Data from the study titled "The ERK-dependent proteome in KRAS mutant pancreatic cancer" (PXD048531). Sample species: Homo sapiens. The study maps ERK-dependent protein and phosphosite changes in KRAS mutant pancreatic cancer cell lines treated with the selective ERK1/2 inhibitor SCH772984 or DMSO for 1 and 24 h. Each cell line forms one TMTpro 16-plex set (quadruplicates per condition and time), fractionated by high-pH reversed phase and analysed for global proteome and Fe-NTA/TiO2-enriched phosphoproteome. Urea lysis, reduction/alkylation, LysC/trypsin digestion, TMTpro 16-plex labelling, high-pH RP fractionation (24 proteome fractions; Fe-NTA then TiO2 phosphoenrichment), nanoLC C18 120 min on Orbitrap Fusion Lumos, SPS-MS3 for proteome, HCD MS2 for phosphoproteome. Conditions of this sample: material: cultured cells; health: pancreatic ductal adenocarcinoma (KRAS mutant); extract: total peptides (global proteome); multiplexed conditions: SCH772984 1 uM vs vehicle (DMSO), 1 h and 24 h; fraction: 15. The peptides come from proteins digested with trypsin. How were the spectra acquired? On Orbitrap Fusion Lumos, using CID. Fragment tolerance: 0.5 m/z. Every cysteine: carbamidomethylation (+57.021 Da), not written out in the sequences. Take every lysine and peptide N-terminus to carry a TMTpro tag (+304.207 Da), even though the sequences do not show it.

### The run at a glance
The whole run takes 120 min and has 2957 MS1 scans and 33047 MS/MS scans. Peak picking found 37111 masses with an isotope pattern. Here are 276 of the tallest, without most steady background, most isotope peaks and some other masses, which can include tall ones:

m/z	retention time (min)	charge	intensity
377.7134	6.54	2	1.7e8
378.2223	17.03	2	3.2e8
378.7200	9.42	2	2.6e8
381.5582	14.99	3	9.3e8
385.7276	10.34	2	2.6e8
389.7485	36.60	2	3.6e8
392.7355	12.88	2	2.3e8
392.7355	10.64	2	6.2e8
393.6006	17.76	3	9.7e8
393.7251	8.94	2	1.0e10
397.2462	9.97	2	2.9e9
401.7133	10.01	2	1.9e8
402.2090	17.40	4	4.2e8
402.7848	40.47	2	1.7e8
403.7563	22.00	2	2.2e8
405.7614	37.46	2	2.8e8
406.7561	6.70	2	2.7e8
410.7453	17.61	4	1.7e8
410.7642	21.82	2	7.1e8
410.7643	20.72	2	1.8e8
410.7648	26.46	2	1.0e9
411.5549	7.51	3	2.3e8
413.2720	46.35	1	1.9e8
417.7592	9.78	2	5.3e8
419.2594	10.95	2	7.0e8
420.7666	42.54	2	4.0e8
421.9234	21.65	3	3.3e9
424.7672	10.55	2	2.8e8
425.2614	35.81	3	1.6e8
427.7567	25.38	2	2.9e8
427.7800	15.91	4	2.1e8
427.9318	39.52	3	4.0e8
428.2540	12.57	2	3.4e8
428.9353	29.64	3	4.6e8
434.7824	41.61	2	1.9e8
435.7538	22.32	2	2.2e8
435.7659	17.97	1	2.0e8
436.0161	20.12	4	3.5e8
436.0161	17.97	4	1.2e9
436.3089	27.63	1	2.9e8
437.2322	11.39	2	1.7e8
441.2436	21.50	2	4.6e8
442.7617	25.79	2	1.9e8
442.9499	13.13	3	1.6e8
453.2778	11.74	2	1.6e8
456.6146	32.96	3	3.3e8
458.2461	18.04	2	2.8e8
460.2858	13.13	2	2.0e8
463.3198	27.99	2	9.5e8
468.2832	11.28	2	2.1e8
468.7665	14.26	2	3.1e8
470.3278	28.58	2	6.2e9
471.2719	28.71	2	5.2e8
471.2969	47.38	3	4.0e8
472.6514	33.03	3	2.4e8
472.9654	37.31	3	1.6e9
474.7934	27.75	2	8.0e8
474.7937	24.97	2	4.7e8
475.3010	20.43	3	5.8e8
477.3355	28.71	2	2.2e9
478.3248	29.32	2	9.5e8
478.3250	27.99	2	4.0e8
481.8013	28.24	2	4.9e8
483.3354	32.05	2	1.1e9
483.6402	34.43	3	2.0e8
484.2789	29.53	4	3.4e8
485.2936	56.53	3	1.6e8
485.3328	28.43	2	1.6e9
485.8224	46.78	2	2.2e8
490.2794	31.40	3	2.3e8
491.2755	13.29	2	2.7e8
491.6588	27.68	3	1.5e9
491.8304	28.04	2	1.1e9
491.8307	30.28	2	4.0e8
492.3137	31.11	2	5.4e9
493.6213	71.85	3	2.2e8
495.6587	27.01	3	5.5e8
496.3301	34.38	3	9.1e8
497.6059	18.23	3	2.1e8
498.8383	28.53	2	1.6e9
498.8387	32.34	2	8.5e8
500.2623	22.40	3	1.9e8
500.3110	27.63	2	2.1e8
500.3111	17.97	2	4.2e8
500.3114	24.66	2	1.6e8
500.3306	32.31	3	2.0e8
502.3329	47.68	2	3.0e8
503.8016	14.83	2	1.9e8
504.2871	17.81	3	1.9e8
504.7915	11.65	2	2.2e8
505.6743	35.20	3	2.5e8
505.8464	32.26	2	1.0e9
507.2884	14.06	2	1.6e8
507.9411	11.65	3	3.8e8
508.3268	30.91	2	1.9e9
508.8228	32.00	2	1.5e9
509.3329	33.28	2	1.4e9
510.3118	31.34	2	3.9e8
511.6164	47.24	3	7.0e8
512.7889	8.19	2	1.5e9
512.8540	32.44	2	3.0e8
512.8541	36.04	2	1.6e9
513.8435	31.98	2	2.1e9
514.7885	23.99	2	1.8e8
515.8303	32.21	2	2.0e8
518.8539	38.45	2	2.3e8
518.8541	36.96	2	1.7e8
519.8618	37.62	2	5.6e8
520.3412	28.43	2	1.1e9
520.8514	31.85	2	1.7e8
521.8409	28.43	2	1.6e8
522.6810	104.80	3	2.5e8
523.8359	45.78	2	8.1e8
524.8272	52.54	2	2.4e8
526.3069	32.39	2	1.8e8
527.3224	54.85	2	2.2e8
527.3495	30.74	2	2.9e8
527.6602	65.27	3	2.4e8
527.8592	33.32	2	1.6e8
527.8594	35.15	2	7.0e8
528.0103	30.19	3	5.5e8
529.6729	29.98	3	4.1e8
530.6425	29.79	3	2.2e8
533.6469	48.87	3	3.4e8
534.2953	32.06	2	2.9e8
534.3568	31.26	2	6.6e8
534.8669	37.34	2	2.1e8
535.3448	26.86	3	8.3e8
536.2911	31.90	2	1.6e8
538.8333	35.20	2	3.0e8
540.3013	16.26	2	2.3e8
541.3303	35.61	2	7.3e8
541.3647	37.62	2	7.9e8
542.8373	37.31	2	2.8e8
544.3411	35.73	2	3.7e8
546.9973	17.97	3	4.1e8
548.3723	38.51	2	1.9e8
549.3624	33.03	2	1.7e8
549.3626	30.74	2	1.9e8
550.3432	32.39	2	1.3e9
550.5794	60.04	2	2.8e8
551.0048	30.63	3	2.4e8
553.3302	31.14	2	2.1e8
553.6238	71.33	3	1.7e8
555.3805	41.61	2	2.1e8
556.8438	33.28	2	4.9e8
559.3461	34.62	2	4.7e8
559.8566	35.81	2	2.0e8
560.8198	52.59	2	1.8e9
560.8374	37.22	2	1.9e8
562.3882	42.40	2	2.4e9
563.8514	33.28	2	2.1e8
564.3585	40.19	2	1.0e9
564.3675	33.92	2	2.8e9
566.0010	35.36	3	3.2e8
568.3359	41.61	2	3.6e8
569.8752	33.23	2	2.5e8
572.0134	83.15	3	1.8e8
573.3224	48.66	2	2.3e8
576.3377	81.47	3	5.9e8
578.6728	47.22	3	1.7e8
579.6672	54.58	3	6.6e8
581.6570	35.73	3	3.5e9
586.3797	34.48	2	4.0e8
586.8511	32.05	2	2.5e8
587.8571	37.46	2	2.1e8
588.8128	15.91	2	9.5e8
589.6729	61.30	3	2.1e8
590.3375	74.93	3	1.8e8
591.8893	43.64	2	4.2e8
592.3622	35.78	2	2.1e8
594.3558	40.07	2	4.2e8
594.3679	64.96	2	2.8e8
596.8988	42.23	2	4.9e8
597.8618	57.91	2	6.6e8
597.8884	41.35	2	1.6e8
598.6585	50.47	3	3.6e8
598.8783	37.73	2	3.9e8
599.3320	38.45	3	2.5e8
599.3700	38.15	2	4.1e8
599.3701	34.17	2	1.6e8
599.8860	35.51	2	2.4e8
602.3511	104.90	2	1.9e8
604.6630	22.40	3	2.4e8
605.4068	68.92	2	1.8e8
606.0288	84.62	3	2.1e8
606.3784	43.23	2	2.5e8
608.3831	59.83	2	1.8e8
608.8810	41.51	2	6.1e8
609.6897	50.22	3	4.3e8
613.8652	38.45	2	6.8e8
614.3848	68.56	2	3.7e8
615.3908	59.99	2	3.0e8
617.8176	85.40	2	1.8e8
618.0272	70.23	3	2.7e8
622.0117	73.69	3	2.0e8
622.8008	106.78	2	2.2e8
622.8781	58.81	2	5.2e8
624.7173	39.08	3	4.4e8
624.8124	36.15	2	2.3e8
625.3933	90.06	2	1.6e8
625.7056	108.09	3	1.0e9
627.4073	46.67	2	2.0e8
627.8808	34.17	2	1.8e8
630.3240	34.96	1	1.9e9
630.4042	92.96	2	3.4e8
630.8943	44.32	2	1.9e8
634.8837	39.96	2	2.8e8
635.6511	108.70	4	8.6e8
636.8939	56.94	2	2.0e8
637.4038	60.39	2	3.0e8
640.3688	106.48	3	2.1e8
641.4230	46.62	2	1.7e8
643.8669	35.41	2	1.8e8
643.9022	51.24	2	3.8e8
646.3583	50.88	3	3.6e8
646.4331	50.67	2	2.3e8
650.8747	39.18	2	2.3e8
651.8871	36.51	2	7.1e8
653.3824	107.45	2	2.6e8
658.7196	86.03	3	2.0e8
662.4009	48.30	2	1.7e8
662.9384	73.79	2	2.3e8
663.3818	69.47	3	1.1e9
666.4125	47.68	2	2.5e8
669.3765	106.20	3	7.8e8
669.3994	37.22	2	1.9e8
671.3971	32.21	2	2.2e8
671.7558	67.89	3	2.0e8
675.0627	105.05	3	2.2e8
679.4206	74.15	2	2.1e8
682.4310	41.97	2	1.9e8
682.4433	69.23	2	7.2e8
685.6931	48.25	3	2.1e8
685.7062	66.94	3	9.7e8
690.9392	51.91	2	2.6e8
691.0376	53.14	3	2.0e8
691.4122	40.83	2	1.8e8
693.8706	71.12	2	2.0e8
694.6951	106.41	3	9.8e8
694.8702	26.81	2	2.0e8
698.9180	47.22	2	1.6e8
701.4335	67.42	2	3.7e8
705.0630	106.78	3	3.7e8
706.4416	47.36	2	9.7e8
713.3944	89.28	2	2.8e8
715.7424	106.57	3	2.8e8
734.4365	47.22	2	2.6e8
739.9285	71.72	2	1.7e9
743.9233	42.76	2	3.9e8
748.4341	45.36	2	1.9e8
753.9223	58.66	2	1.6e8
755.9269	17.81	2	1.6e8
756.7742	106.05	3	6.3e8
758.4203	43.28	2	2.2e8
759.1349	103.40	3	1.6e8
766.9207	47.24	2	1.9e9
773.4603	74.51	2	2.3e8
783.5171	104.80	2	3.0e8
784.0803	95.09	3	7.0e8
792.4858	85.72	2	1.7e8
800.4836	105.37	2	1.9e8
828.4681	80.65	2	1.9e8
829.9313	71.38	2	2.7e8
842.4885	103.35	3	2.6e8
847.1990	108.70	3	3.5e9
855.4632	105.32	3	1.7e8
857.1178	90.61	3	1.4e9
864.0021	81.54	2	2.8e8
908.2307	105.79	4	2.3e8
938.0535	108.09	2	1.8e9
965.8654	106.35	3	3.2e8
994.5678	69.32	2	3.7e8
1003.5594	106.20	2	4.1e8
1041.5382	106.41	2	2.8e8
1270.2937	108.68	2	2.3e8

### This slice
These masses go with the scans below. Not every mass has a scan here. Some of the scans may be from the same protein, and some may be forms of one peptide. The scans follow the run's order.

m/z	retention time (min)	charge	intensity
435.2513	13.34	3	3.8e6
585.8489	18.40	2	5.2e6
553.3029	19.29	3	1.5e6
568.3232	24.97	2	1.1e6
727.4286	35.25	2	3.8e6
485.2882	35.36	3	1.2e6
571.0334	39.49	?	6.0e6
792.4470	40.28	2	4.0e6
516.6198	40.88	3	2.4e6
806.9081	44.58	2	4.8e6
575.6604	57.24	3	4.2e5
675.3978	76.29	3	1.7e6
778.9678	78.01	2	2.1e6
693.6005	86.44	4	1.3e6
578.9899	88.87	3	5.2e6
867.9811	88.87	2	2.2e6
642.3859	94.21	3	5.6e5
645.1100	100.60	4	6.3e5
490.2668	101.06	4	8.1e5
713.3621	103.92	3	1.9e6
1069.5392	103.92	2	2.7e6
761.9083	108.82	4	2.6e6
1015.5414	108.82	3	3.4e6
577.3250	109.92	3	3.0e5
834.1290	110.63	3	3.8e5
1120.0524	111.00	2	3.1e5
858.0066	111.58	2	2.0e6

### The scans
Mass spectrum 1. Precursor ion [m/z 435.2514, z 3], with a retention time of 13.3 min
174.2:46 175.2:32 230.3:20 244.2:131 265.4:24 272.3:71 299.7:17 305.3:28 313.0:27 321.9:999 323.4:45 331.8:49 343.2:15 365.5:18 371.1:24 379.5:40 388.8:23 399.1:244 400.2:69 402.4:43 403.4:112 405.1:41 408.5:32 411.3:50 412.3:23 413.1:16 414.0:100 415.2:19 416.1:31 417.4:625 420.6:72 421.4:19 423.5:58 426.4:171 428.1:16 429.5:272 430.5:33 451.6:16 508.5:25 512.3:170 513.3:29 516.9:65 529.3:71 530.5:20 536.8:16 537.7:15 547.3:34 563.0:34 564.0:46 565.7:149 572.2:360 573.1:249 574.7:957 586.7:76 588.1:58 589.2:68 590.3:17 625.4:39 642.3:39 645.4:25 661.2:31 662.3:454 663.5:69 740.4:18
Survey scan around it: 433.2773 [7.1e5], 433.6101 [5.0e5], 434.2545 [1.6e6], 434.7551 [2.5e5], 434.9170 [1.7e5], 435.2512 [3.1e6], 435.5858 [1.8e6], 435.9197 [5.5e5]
Fragment matches: y2 = 272.3 | y5 = 642.3 | y5^2 = 321.9 | b2 = 547.3 | b3 = 662.3 | b7^2 = 565.7 | y4-17 = 512.3 | precursor-18^3 = 429.5 | y4-17 iso1 = 513.3 | b3 iso1 = 663.5
What it could be: {"QNDLTRPR": "confident, 99%"}
From: AFG1-like ATPase (AFG1L, Q8WV93)

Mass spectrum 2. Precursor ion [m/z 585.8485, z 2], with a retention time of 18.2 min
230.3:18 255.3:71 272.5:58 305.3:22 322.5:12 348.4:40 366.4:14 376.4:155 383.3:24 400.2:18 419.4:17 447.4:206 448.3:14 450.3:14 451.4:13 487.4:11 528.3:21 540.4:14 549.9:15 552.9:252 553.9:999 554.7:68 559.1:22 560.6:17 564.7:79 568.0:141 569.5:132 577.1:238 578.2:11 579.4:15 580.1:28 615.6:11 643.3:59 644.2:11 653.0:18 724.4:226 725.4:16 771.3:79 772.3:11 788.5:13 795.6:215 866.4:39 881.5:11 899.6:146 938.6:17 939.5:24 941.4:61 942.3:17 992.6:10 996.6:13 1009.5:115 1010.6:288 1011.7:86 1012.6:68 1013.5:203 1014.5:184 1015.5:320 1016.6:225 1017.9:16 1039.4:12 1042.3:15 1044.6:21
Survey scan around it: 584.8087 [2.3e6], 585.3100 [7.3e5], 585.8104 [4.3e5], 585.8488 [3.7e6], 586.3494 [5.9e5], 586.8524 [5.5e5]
Fragment matches: y4 = 528.3 | y6 = 724.4 | y7 = 795.6 | b1 = 376.4 | b2 = 447.4 | b4 = 643.3 | b5 = 771.3 | b6 = 899.6 | y2-17 = 255.3 | y3-17 = 383.3 | a1 = 348.4 | precursor-18^2 = 577.1 | b2 iso1 = 448.3 | b4 iso1 = 644.2 | y6 iso1 = 725.4 | b5 iso1 = 772.3
What it could be: {"AAPVQQPR": "confident, 99%"}
From: Cyclin-A2 (CCNA2, P20248)

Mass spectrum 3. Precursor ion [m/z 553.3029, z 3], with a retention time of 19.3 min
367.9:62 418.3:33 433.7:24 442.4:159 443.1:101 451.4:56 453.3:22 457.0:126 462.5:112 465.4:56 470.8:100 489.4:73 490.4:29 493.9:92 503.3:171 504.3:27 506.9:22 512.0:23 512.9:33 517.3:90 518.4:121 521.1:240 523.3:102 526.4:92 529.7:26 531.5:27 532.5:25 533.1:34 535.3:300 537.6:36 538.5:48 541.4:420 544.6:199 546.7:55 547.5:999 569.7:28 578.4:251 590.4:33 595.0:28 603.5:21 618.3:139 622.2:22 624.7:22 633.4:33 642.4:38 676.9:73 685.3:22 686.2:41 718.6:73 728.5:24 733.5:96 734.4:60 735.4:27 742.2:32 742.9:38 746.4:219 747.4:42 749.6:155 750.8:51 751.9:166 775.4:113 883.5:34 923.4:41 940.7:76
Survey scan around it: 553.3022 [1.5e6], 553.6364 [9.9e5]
Fragment matches: y4 = 503.3 | y5 = 618.3 | y6 = 746.4 | y7 = 883.5 | y7^2 = 442.4 | y8^2 = 470.8 | y9^2 = 535.3 | b1 = 418.3 | b2 = 489.4 | b3 = 590.4 | b5 = 775.4 | b6^2 = 457.0 | b7^2 = 521.1 | b8^2 = 578.4 | b9^2 = 642.4 | b11-18^2 = 733.5 | precursor-18^3 = 547.5 | b2 iso1 = 490.4 | y4 iso1 = 504.3 | y6 iso1 = 747.4
What it could be: {"IATQGHQDQSIR": "confident, 99%"}
From: ATP-dependent RNA helicase DDX19B (DDX19B, Q9UMR2) (or a close relative)

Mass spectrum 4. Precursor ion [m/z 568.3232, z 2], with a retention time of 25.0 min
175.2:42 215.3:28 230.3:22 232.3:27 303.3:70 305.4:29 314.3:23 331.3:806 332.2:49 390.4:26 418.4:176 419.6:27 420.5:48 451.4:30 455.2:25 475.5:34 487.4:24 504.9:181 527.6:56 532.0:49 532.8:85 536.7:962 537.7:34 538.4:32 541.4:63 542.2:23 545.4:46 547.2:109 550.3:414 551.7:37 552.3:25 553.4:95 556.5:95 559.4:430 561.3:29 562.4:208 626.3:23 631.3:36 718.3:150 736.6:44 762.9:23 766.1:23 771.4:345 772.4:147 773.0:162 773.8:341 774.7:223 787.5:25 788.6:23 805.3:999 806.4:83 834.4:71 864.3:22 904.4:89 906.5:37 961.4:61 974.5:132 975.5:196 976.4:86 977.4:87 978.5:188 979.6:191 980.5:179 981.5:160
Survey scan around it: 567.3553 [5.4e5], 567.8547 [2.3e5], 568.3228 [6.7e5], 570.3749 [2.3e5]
Fragment matches: y1 = 175.2 | y2 = 232.3 | y3 = 331.3 | y6 = 631.3 | y7 = 718.3 | b1 = 418.4 | b3 = 562.4 | b5 = 805.3 | b6 = 904.4 | b7 = 961.4 | b2-18 = 487.4 | b5-18 = 787.5 | a1 = 390.4 | precursor-18^2 = 559.4 | b1 iso1 = 419.6 | b5 iso1 = 806.4
What it could be: {"LSGQDVGR": "confident, 98%"}
From: 2-oxoadipate dehydrogenase complex component E1 (DHTKD1, Q96HY7)

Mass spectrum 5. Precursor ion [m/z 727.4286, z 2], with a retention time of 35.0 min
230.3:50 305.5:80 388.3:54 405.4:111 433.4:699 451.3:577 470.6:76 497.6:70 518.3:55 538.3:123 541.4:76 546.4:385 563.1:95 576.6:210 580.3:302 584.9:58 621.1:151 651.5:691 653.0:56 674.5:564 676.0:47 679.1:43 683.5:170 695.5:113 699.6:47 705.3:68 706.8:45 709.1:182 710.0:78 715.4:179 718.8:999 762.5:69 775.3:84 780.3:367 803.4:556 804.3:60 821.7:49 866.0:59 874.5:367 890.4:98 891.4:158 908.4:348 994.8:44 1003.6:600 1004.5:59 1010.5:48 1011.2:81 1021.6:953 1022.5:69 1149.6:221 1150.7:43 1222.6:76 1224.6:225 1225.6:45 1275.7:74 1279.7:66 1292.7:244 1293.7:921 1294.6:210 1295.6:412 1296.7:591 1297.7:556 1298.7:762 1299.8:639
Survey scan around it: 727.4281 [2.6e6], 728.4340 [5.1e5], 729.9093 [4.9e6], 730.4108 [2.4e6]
Fragment matches: y1 = 451.3 | y2 = 580.3 | y3 = 651.5 | y4 = 780.3 | y5 = 908.4 | y6 = 1021.6 | b2 = 546.4 | b3 = 674.5 | b4 = 803.4 | b5 = 874.5 | b6 = 1003.6 | y4-18 = 762.5 | y5-18 = 890.4 | y5-17 = 891.4 | a1 = 405.4 | a2 = 518.3 | b1 or y1-18 = 433.4 | precursor-18^2 = 718.8 | b4 iso1 = 804.3 | y6 iso1 = 1022.5
What it could be: {"QLQEAEK": "confident, 98%"}
From: Laminin subunit gamma-1 (LAMC1, P11047)

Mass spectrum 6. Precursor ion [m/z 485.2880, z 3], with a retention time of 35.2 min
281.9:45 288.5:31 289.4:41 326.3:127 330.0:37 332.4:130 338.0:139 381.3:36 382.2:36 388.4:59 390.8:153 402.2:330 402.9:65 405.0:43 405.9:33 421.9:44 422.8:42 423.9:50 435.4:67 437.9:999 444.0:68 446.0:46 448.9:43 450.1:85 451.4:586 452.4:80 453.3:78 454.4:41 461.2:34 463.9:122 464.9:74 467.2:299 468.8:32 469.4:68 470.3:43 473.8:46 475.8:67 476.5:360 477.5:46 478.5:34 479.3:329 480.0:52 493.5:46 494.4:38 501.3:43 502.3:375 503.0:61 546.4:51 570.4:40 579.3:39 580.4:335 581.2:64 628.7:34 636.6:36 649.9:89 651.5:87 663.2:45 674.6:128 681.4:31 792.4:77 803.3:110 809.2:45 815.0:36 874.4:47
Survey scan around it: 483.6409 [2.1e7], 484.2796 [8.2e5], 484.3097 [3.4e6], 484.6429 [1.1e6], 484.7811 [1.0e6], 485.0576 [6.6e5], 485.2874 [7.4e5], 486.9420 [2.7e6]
Same neutral mass as scan 5, in a different charge state and at about the same time. Recurring here: scan 5's b2, y1, y2 and y3.
Fragment matches: y1 = 451.4 | y2 = 580.4 | y3 = 651.5 | y3^2 = 326.3 | y4^2 = 390.8 | b2 = 546.4 | b3^2 = 338.0 | b4^2 = 402.2 | b5^2 = 437.9 | b6^2 = 502.3 | precursor-18^3 = 479.3 | y1 iso1 = 452.4 | y2 iso1 = 581.2
What it could be: {"QLQEAEK": "confident, 98%"}
From: Laminin subunit gamma-1 (LAMC1, P11047)

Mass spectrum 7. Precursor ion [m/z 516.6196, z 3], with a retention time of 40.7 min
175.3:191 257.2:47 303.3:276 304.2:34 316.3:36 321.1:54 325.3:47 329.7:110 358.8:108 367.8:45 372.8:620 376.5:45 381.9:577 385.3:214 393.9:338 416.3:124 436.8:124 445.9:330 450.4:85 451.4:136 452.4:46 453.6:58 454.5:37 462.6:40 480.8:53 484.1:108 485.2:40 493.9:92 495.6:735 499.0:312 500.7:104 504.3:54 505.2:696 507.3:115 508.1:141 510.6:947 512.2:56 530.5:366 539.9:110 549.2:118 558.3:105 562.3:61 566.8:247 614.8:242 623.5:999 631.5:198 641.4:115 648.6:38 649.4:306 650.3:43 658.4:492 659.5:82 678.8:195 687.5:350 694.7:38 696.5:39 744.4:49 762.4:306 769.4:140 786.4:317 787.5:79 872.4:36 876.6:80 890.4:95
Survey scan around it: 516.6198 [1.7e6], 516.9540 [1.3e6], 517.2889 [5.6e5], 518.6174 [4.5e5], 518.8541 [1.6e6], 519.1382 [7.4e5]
Fragment matches: y1 = 175.3 | y2 = 303.3 | y3 = 416.3 | y4 = 530.5 | y5 = 658.4 | y5^2 = 329.7 | y6 = 786.4 | y6^2 = 393.9 | y7^2 = 450.4 | y8^2 = 493.9 | b3 = 562.3 | b4 = 649.4 | b5 = 762.4 | b5^2 = 381.9 | b6 = 890.4 | b6^2 = 445.9 | b8^2 = 566.8 | b9^2 = 623.5 | b10^2 = 687.5 | y5-17 = 641.4 | y6-17 = 769.4 | b4-18 = 631.5 | b5-18 = 744.4 | b5-18^2 = 372.8 | b6-18 = 872.4 | b6-18^2 = 436.8 | b4 iso1 = 650.3 | y5 iso1 = 659.5 | y6 iso1 = 787.5
What it could be: {"AADSLQQNLQR": "confident, 99%"}
From: Lysine-rich nucleolar protein 1 (KNOP1, Q1ED39)

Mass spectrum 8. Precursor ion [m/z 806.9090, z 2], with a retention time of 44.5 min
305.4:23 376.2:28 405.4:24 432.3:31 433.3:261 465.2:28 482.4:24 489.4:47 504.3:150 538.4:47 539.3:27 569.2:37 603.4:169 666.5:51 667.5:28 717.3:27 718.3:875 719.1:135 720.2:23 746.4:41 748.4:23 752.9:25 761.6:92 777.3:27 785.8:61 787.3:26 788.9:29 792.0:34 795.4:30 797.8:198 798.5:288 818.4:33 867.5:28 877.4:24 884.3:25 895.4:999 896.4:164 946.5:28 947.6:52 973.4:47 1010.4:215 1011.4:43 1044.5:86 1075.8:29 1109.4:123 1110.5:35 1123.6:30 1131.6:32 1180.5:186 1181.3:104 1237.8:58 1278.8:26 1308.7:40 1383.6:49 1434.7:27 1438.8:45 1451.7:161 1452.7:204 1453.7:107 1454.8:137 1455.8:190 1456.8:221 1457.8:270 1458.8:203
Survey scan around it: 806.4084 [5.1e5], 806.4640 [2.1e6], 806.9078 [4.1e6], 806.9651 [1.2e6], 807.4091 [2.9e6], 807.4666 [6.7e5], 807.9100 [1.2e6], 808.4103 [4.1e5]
Fragment matches: y4 = 569.2 | y8 = 895.4 | y9 = 1010.4 | y10 = 1109.4 | y11 = 1180.5 | b1 = 433.3 | b2 = 504.3 | b3 = 603.4 | b4 = 718.3 | b7 = 973.4 | b8 = 1044.5 | b9 = 1131.6 | y3-17 = 465.2 | y8-18 = 877.4 | b5-18 = 787.3 | a5 = 777.3 | precursor-18^2 = 797.8 | b4 iso1 = 719.1 | y8 iso1 = 896.4 | y9 iso1 = 1011.4 | y10 iso1 = 1110.5 | y11 iso1 = 1181.3
What it could be: {"QAVDSPAASFCR": "confident, 99%"}
From: Nucleolar protein 6 (NOL6, Q9H6R4)

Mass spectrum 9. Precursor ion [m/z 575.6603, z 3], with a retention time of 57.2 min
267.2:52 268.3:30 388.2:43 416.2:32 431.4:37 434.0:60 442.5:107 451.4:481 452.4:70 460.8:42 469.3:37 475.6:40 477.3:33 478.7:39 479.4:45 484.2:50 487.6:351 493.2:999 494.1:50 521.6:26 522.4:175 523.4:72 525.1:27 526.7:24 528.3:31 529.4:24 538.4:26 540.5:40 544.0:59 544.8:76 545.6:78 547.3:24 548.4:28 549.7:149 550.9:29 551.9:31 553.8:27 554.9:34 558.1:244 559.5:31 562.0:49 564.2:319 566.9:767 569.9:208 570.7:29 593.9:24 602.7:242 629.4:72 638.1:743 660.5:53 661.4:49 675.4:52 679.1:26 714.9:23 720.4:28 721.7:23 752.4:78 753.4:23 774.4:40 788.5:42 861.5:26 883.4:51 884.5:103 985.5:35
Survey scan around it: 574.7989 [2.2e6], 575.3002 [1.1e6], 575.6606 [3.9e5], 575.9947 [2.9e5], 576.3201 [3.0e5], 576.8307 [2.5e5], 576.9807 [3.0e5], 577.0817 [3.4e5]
Fragment matches: y1 = 451.4 | y2 = 522.4 | y4 = 752.4 | y6^2 = 469.3 | b2 = 547.3 | b3 = 660.5 | b4 = 788.5 | b6^2 = 487.6 | b7^2 = 544.8 | b8^2 = 602.7 | b9^2 = 638.1 | b5-18 = 884.5 | precursor-18^3 = 569.9 | y1 iso1 = 452.4 | y2 iso1 = 523.4 | y4 iso1 = 753.4
What it could be: {"ELLQNADDAK": "confident, 99%"}
From: Sacsin (SACS, Q9NZJ4)

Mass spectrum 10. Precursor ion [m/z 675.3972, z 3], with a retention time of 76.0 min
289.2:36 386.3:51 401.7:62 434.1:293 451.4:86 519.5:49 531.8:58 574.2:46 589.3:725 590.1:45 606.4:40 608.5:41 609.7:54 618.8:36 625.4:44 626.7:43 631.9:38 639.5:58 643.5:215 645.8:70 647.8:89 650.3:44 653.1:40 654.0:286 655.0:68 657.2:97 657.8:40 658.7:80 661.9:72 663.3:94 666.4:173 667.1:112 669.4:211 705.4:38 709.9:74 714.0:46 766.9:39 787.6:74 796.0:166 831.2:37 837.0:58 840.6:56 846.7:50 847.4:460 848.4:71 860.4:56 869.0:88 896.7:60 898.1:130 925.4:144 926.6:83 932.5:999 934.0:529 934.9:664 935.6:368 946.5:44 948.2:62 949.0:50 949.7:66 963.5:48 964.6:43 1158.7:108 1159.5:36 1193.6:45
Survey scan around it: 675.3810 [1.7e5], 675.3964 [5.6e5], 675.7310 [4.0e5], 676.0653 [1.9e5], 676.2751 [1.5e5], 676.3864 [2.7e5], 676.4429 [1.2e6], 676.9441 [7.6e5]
Fragment matches: y5 = 606.4 | y7 = 847.4 | y10 = 1158.7 | y11^2 = 796.0 | b3 = 963.5 | b6^2 = 645.8 | b7^2 = 709.9 | b8^2 = 766.9 | b9^2 = 840.6 | b10^2 = 869.0 | b11^2 = 925.4 | b1 or b2^2 = 434.1 | b5^2 or y5-17 = 589.3 | precursor-18^3 = 669.4 | y7 iso1 = 848.4 | y10 iso1 = 1159.5
What it could be: {"EKPVDLQNFGLR": "confident, 99%"}
From: SWI/SNF complex subunit SMARCC1 (SMARCC1, Q92922)

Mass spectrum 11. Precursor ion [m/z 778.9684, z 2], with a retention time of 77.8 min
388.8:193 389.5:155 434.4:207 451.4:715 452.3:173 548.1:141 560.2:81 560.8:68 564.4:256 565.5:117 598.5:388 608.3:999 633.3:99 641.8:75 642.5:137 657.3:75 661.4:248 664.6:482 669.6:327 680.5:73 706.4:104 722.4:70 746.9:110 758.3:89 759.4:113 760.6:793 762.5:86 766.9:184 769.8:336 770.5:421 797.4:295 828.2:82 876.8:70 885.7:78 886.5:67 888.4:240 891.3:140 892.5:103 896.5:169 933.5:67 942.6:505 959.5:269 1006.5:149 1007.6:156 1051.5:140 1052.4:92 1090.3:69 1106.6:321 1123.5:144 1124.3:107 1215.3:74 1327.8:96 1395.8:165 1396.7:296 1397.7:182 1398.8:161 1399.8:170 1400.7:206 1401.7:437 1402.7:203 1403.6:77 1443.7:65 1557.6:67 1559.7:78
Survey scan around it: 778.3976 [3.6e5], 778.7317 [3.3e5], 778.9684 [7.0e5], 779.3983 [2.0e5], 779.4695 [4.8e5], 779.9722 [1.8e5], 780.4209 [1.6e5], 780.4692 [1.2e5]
Fragment matches: y1 = 451.4 | y2 = 598.5 | y3 = 669.6 | y4 = 797.4 | y5 = 896.5 | y7 = 1123.5 | b1 = 434.4 | b2 = 548.1 | b3 = 661.4 | b4 = 760.6 | b5 = 888.4 | b6 = 959.5 | b7 = 1106.6 | b6-17 = 942.6 | a3 = 633.3 | precursor-18^2 = 769.8 | y1 iso1 = 452.3
What it could be: {"ENLVQAFK": "confident, 99%"}
From: ATP synthase subunit s, mitochondrial (DMAC2L, Q99766)

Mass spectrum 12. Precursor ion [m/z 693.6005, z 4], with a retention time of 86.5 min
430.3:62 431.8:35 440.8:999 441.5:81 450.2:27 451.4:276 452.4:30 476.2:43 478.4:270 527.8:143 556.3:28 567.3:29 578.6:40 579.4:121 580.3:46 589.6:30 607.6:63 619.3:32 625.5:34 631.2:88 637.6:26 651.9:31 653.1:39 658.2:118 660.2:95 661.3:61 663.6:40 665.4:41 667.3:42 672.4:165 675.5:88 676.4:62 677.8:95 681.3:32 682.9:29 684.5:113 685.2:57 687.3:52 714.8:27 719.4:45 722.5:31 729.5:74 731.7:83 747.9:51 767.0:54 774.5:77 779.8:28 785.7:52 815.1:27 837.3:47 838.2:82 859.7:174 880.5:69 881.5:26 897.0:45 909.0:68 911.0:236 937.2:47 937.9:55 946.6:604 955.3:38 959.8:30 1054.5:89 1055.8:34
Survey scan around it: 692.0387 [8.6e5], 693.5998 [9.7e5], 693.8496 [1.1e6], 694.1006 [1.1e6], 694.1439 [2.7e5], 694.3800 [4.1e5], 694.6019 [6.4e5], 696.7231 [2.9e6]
Fragment matches: y1 = 451.4 | y2 = 579.4 | y5 = 880.5 | y5^2 = 440.8 | y9^2 = 658.2 | y11^2 = 767.0 | y13^2 = 859.7 | b6^2 = 478.4 | b7 = 1054.5 | b7^2 = 527.8 | b14^2 = 911.0 | b15^2 = 946.6 | y10-18^2 = 684.5 | y1 iso1 = 452.4 | y2 iso1 = 580.3 | y5 iso1 = 881.5
What it could be: {"YAACNAVGQM(+15.99)ATDFAPGFQK": "probable, 90%"}
From: Importin-5 (IPO5, O00410)

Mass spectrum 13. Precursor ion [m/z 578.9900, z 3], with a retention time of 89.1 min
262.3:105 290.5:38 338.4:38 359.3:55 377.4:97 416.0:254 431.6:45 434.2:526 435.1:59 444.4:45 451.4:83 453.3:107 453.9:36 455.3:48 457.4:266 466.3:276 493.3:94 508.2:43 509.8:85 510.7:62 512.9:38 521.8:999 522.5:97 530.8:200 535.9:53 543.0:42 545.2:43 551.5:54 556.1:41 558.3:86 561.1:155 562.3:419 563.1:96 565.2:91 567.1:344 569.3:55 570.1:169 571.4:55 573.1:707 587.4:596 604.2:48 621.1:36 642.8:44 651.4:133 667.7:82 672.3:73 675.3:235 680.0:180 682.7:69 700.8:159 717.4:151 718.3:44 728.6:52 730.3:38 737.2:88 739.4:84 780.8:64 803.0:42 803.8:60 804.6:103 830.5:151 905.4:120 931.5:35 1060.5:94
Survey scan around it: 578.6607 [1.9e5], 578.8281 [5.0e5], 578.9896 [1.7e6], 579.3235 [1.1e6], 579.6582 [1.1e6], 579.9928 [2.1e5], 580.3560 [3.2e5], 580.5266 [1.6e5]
Fragment matches: y2 = 262.3 | y3 = 377.4 | y4 = 434.2 | y5 = 562.3 | y6 = 675.3 | y6^2 = 338.4 | y7 = 804.6 | y8 = 905.4 | y8^2 = 453.3 | y9^2 = 509.8 | b3 = 604.2 | b4 = 717.4 | b5 = 830.5 | b6 = 931.5 | b6^2 = 466.3 | b7 = 1060.5 | b7^2 = 530.8 | b8^2 = 587.4 | b9^2 = 651.4 | b10^2 = 680.0 | b11^2 = 737.2 | y5-17 = 545.2 | b6-18^2 = 457.4 | b7-18^2 = 521.8 | precursor-18^3 = 573.1 | y4 iso1 = 435.1 | y5 iso1 = 563.1 | b4 iso1 = 718.3
What it could be: {"GEILLTELQGDSR": "confident, 99%"}
From: Serine/threonine-protein kinase N2 (PKN2, Q16513)

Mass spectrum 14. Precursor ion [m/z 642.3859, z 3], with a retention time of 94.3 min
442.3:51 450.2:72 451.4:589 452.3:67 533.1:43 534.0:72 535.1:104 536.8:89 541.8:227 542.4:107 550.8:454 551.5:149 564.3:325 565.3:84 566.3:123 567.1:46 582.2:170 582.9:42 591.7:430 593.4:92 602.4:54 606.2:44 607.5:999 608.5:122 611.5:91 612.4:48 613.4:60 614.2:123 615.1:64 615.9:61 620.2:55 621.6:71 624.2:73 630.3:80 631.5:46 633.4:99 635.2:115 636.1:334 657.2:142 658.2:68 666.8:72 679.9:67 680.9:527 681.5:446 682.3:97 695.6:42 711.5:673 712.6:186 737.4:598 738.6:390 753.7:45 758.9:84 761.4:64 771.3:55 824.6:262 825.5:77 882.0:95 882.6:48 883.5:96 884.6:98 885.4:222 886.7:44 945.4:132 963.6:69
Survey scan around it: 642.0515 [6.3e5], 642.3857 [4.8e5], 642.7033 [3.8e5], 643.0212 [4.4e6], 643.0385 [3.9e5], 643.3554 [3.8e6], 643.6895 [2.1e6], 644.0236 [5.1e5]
Fragment matches: none
What it could be: no confident match

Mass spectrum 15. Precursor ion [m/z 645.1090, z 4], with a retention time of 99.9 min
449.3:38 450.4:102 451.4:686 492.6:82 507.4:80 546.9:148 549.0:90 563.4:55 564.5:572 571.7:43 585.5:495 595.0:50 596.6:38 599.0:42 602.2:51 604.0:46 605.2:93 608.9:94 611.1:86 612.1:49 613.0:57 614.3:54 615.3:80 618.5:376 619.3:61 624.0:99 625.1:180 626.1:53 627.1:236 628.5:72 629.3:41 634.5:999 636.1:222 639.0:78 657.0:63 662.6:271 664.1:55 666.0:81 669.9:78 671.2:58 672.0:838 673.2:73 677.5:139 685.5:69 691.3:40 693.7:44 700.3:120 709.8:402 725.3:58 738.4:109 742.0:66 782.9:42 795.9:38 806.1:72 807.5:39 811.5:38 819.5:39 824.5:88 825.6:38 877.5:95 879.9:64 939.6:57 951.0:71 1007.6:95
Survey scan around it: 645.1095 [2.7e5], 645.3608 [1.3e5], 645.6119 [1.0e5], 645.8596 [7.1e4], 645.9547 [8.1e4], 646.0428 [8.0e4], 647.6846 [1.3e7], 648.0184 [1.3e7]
Fragment matches: y1 = 451.4 | y2 = 564.5 | y3 = 677.5 | y4 = 824.5 | y5 = 939.6 | b5 = 819.5 | b7^2 = 507.4 | b11^2 = 738.4 | b13^2 = 877.5 | b13^3 = 585.5 | b14^3 = 634.5 | b15^2 = 1007.6 | b15^3 = 672.0 | b16^3 = 709.8 | y4 iso1 = 825.6
What it could be: {"ALAVCHGPLDHYDFLIK": "confident, 99%"}
From: AFG1-like ATPase (AFG1L, Q8WV93)

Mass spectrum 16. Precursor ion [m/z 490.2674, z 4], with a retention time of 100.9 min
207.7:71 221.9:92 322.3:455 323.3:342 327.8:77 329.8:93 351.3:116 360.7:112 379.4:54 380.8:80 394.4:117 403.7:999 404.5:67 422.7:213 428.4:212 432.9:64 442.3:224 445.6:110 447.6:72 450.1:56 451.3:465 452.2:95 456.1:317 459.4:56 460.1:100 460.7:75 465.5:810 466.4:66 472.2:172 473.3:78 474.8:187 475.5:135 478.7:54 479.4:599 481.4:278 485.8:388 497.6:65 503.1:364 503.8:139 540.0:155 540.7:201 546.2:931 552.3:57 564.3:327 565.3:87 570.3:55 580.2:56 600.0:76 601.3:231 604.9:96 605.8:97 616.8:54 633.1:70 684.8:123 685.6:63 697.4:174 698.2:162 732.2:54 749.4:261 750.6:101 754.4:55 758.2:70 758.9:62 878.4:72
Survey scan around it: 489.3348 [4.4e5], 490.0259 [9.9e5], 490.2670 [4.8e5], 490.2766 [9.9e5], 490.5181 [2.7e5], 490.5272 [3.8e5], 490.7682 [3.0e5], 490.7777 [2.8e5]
Fragment matches: y1 = 451.3 | y10^2 = 758.9 | b1 = 442.3 | b1^2 = 221.9 | b6^2 = 540.7 | b6^3 = 360.7 | b8^2 = 633.1 | b9^2 = 697.4 | b9^3 = 465.5 | b10^2 = 754.4 | precursor-18^4 = 485.8 | y1 iso1 = 452.2
What it could be: {"HYHVHTNAENK": "unlikely, 30%"}
From: Cytoplasmic tyrosine-protein kinase BMX (BMX, P51813), if the peptide is right

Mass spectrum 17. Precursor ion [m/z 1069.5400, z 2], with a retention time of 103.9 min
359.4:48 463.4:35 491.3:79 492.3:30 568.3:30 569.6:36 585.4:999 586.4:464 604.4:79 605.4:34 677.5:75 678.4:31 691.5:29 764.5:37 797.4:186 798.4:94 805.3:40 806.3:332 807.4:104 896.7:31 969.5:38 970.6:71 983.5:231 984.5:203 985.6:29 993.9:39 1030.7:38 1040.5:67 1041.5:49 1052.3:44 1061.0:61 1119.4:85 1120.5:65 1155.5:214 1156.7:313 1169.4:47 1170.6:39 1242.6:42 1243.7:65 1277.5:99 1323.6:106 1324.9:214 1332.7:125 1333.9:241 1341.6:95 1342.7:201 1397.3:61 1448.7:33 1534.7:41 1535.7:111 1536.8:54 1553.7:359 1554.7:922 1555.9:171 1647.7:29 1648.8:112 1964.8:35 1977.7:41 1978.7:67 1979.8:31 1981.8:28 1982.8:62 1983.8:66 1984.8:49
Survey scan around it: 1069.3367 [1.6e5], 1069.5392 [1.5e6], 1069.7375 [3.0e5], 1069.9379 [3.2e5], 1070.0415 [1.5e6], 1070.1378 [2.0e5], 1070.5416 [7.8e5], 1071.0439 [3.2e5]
Fragment matches: y3 = 359.4 | y5 = 585.4 | y7 = 797.4 | y9 = 983.5 | y12 = 1332.7 | y14 = 1534.7 | y15 = 1647.7 | b1 = 491.3 | b2 = 604.4 | b3 = 691.5 | b4 = 806.3 | b5 = 969.5 | b6 = 1040.5 | b7 = 1155.5 | b8 = 1242.6 | b9 = 1341.6 | b11 = 1553.7 | y5-17 = 568.3 | b9-18 = 1323.6 | b11-18 = 1535.7 | a1 = 463.4 | y5 iso1 = 586.4 | b2 iso1 = 605.4 | y7 iso1 = 798.4 | b4 iso1 = 807.4 | b6 iso1 = 1041.5 | b11-18 iso1 = 1536.8
What it could be: {"WISDYADSVPDPEALR": "confident, 99%"}
From: Ribosomal RNA-processing protein 7 homolog A (RRP7A, Q9Y3A4)

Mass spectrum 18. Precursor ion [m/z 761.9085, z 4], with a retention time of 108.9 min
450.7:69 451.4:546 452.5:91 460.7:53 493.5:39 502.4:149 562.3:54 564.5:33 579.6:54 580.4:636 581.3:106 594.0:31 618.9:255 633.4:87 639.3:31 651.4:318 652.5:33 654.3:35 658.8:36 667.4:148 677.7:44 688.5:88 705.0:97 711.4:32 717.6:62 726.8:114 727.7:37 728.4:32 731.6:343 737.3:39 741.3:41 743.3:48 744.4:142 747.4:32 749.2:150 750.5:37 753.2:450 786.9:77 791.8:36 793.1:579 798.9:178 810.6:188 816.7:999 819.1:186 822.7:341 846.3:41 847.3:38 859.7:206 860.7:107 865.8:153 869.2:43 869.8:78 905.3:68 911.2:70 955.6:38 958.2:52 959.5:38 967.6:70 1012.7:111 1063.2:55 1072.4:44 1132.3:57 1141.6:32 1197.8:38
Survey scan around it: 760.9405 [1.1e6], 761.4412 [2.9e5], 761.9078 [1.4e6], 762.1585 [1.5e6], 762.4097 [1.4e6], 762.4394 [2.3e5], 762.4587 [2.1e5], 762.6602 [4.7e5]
Fragment matches: y1 = 451.4 | y2 = 580.4 | y3 = 651.4 | y10^2 = 705.0 | y15^2 = 955.6 | y16^2 = 1012.7 | y17^2 = 1063.2 | b3 = 633.4 | b9^2 = 618.9 | b11^2 = 726.8 | b13^2 = 819.1 | y1 iso1 = 452.5 | y2 iso1 = 581.3 | y3 iso1 = 652.5
What it could be: {"SLQADTTNTDTALTTLEEALAEK": "confident, 99%"}
From: ELKS/Rab6-interacting/CAST family member 1 (ERC1, Q8IUD2)

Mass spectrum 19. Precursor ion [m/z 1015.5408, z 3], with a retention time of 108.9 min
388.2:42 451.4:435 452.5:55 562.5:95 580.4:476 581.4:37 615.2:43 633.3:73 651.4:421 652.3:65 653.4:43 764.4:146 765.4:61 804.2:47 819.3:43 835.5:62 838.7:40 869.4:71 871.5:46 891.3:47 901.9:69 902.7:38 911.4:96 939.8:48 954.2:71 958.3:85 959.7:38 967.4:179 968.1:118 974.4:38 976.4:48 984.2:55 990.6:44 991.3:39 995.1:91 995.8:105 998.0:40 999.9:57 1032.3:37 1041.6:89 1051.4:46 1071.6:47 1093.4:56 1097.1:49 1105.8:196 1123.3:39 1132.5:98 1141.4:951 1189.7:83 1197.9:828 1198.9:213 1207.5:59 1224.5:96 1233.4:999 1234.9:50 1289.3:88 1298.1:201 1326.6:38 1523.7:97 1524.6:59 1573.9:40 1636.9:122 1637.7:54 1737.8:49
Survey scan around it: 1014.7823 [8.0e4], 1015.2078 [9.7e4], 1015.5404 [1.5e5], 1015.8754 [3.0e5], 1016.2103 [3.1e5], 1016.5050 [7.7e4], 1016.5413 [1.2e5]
Same neutral mass as scan 18, at another charge and at about the same time. The peaks in common include that scan's y1, y2 and y3.
Fragment matches: y1 = 451.4 | y2 = 580.4 | y3 = 651.4 | y4 = 764.4 | y5 = 835.5 | b12 = 1523.7 | b13 = 1636.9 | b14 = 1737.8 | b14^2 = 869.4 | b18^2 = 1105.8 | b19^2 = 1141.4 | b20^2 = 1197.9 | b21^2 = 1233.4 | b22^2 = 1298.1 | y2-18 = 562.5 | y8-17 = 1189.7 | y13-18^2 = 838.7 | b16-18^2 = 967.4 | b15-18^2 or b15-17^2 = 911.4 | b19-18^2 or b19-17^2 = 1132.5 | y1 iso1 = 452.5 | y2 iso1 = 581.4 | y3 iso1 = 652.3 | y4 iso1 = 765.4 | b12 iso1 = 1524.6 | b13 iso1 = 1637.7
What it could be: {"SLQADTTNTDTALTTLEEALAEK": "confident, 99%"}
From: ELKS/Rab6-interacting/CAST family member 1 (ERC1, Q8IUD2)

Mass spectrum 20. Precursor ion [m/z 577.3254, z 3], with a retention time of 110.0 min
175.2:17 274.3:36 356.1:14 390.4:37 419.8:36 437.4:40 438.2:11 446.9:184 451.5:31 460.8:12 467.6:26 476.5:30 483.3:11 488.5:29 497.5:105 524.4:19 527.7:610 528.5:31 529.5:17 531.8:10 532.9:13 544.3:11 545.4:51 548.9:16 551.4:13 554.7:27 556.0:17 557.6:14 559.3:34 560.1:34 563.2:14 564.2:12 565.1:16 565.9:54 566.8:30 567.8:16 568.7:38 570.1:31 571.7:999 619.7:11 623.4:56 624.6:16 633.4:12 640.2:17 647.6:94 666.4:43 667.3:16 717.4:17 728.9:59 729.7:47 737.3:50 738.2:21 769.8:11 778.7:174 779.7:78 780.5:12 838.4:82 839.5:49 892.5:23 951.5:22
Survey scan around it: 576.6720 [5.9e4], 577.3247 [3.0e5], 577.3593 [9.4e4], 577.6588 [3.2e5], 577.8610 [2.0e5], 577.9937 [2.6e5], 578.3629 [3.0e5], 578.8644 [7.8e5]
Fragment matches: y2 = 274.3 | y3 = 437.4 | y4 = 623.4 | y5 = 737.3 | y6 = 838.4 | y6^2 = 419.8 | y7 = 951.5 | y7^2 = 476.5 | b3 = 666.4 | b5 = 892.5 | b5^2 = 446.9 | b6^2 = 497.5 | b7^2 = 554.7 | b8^2 = 647.6 | b9^2 = 728.9 | b10^2 = 778.7 | b6-18^2 = 488.5 | b7-18^2 = 545.4 | precursor-18^3 = 571.7 | y3 iso1 = 438.2 | b3 iso1 = 667.3 | y5 iso1 = 738.2 | y6 iso1 = 839.5
What it could be: {"FVDILTNWYVR": "confident, 99%"}
From: Isoleucine--tRNA ligase, cytoplasmic (IARS1, P41252)

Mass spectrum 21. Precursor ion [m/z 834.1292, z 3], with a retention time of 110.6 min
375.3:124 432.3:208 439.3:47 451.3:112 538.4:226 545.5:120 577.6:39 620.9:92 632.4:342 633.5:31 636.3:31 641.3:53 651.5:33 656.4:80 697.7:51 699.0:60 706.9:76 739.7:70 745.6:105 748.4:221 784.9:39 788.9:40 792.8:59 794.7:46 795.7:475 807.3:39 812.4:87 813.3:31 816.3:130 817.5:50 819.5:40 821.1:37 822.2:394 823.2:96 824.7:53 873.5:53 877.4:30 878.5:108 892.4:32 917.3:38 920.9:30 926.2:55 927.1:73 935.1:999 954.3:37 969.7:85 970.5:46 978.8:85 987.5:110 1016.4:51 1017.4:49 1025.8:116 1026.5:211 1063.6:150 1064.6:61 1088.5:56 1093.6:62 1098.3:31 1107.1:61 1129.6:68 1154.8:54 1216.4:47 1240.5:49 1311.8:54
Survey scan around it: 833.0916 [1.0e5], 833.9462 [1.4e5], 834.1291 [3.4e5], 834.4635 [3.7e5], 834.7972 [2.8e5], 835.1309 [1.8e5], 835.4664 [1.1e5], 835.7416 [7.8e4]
Fragment matches: y3 = 375.3 | y4 = 432.3 | y5 = 545.5 | y6 = 632.4 | y7 = 745.6 | y8 = 873.5 | y9 = 987.5 | y15^2 = 812.4 | b8^2 = 620.9 | b9 = 1311.8 | b9^2 = 656.4 | b13^2 = 878.5 | b14^2 = 935.1 | b15^2 = 978.8 | b17^2 = 1063.6 | b18^2 = 1107.1 | b11-18^2 = 748.4 | b15-18^2 or y9-18 = 969.7 | y6 iso1 = 633.5
What it could be: {"FLAQLSEFATTNQISLGSLR": "confident, 99%"}
From: COMM domain-containing protein 7 (COMMD7, Q86VX2)

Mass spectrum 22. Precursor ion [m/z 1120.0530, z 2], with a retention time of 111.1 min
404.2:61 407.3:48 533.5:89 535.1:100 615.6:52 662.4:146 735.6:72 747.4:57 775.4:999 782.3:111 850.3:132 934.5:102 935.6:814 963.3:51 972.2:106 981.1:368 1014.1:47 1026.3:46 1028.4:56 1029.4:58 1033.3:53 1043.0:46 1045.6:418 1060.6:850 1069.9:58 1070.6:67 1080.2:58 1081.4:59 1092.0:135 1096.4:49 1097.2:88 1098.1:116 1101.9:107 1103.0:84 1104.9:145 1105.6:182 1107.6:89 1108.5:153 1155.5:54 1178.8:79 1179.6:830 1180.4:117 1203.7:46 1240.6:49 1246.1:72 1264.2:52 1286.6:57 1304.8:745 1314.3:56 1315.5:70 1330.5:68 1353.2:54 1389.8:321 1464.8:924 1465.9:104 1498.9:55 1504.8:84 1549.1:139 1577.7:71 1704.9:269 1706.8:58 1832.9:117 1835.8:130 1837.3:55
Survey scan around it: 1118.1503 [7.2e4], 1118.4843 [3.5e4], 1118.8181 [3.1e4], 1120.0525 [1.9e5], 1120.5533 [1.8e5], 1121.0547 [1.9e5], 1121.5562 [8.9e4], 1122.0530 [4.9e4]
Fragment matches: y3 = 407.3 | y4 = 535.1 | y7 = 850.3 | y8 = 963.3 | y9 = 1060.6 | y11 = 1304.8 | y12 = 1464.8 | y13 = 1577.7 | y14 = 1706.8 | y15 = 1835.8 | b1 = 404.2 | b2 = 533.5 | b3 = 662.4 | b4 = 775.4 | b5 = 935.6 | b7 = 1179.6 | b9 = 1389.8 | b10 = 1504.8 | b12 = 1704.9 | b13 = 1832.9 | y11-18 = 1286.6 | a4 = 747.4 | b7 iso1 = 1180.4 | y12 iso1 = 1465.9
What it could be: {"VEELCPFPLDSLQQEM": "confident, 99%"}
From: 2-oxoadipate dehydrogenase complex component E1 (DHTKD1, Q96HY7)

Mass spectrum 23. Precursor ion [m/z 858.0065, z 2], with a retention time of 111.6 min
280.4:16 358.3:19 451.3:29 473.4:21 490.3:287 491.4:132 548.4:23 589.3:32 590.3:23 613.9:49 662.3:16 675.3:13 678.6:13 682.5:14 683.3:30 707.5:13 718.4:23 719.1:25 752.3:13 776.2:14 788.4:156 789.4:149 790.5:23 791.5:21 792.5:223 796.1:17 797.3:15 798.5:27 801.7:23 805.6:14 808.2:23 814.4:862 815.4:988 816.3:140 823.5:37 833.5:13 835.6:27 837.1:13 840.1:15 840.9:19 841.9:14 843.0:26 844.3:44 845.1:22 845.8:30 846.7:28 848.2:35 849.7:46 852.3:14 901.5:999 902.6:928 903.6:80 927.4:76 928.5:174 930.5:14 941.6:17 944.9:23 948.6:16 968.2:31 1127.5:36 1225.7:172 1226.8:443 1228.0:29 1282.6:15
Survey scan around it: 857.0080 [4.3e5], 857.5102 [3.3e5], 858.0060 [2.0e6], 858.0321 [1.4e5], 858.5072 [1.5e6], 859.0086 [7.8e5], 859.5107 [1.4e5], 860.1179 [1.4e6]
Fragment matches: y4 = 490.3 | y5 = 589.3 | y7 = 814.4 | y8 = 927.4 | b4 = 788.4 | b5 = 901.5 | b8 = 1225.7
What it could be: {"EQLIIPQVPLFN": "confident, 99%"}
From: Ubiquitin carboxyl-terminal hydrolase 39 (USP39, Q53GS9)

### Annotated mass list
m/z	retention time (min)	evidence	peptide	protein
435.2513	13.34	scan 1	QNDLTRPR	AFG1L
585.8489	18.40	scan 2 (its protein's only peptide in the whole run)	AAPVQQPR	CCNA2 (rests on one peptide)
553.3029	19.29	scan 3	IATQGHQDQSIR	DDX19B (or a close relative)
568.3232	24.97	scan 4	LSGQDVGR	DHTKD1
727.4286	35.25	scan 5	QLQEAEK	LAMC1
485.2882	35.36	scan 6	QLQEAEK	LAMC1
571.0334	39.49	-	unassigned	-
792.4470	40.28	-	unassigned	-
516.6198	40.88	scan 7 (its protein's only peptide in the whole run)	AADSLQQNLQR	KNOP1 (rests on one peptide)
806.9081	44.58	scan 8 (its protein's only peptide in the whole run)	QAVDSPAASFCR	NOL6 (rests on one peptide)
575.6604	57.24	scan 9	ELLQNADDAK	SACS
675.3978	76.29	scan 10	EKPVDLQNFGLR	SMARCC1
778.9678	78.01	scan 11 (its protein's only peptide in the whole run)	ENLVQAFK	DMAC2L (rests on one peptide)
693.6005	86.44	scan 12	YAACNAVGQM(+15.99)ATDFAPGFQK	IPO5
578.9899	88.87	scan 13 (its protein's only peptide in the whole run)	GEILLTELQGDSR	PKN2 (rests on one peptide)
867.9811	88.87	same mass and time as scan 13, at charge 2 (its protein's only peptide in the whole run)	GEILLTELQGDSR	PKN2 (rests on one peptide)
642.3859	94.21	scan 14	unassigned	-
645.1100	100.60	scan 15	ALAVCHGPLDHYDFLIK	AFG1L
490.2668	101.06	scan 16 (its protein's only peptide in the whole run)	HYHVHTNAENK (only a guess)	BMX, if the peptide is right (rests on one peptide)
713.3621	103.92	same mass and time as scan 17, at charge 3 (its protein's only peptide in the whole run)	WISDYADSVPDPEALR	RRP7A (rests on one peptide)
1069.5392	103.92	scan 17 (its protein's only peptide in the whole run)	WISDYADSVPDPEALR	RRP7A (rests on one peptide)
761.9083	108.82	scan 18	SLQADTTNTDTALTTLEEALAEK	ERC1
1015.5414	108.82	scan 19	SLQADTTNTDTALTTLEEALAEK	ERC1
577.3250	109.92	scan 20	FVDILTNWYVR	IARS1
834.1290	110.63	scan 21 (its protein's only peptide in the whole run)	FLAQLSEFATTNQISLGSLR	COMMD7 (rests on one peptide)
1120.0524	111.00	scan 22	VEELCPFPLDSLQQEM	DHTKD1
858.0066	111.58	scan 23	EQLIIPQVPLFN	USP39

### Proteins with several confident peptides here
- Scans 1 and 15: 2 peptides of AFG1-like ATPase (AFG1L, Q8WV93). These scans cover residues 68-84 and 318-325 of its 481 residues.
- Scans 4 and 22: 2 peptides of 2-oxoadipate dehydrogenase complex component E1 (DHTKD1, Q96HY7). These scans cover residues 591-598 and 835-850 of its 919 residues.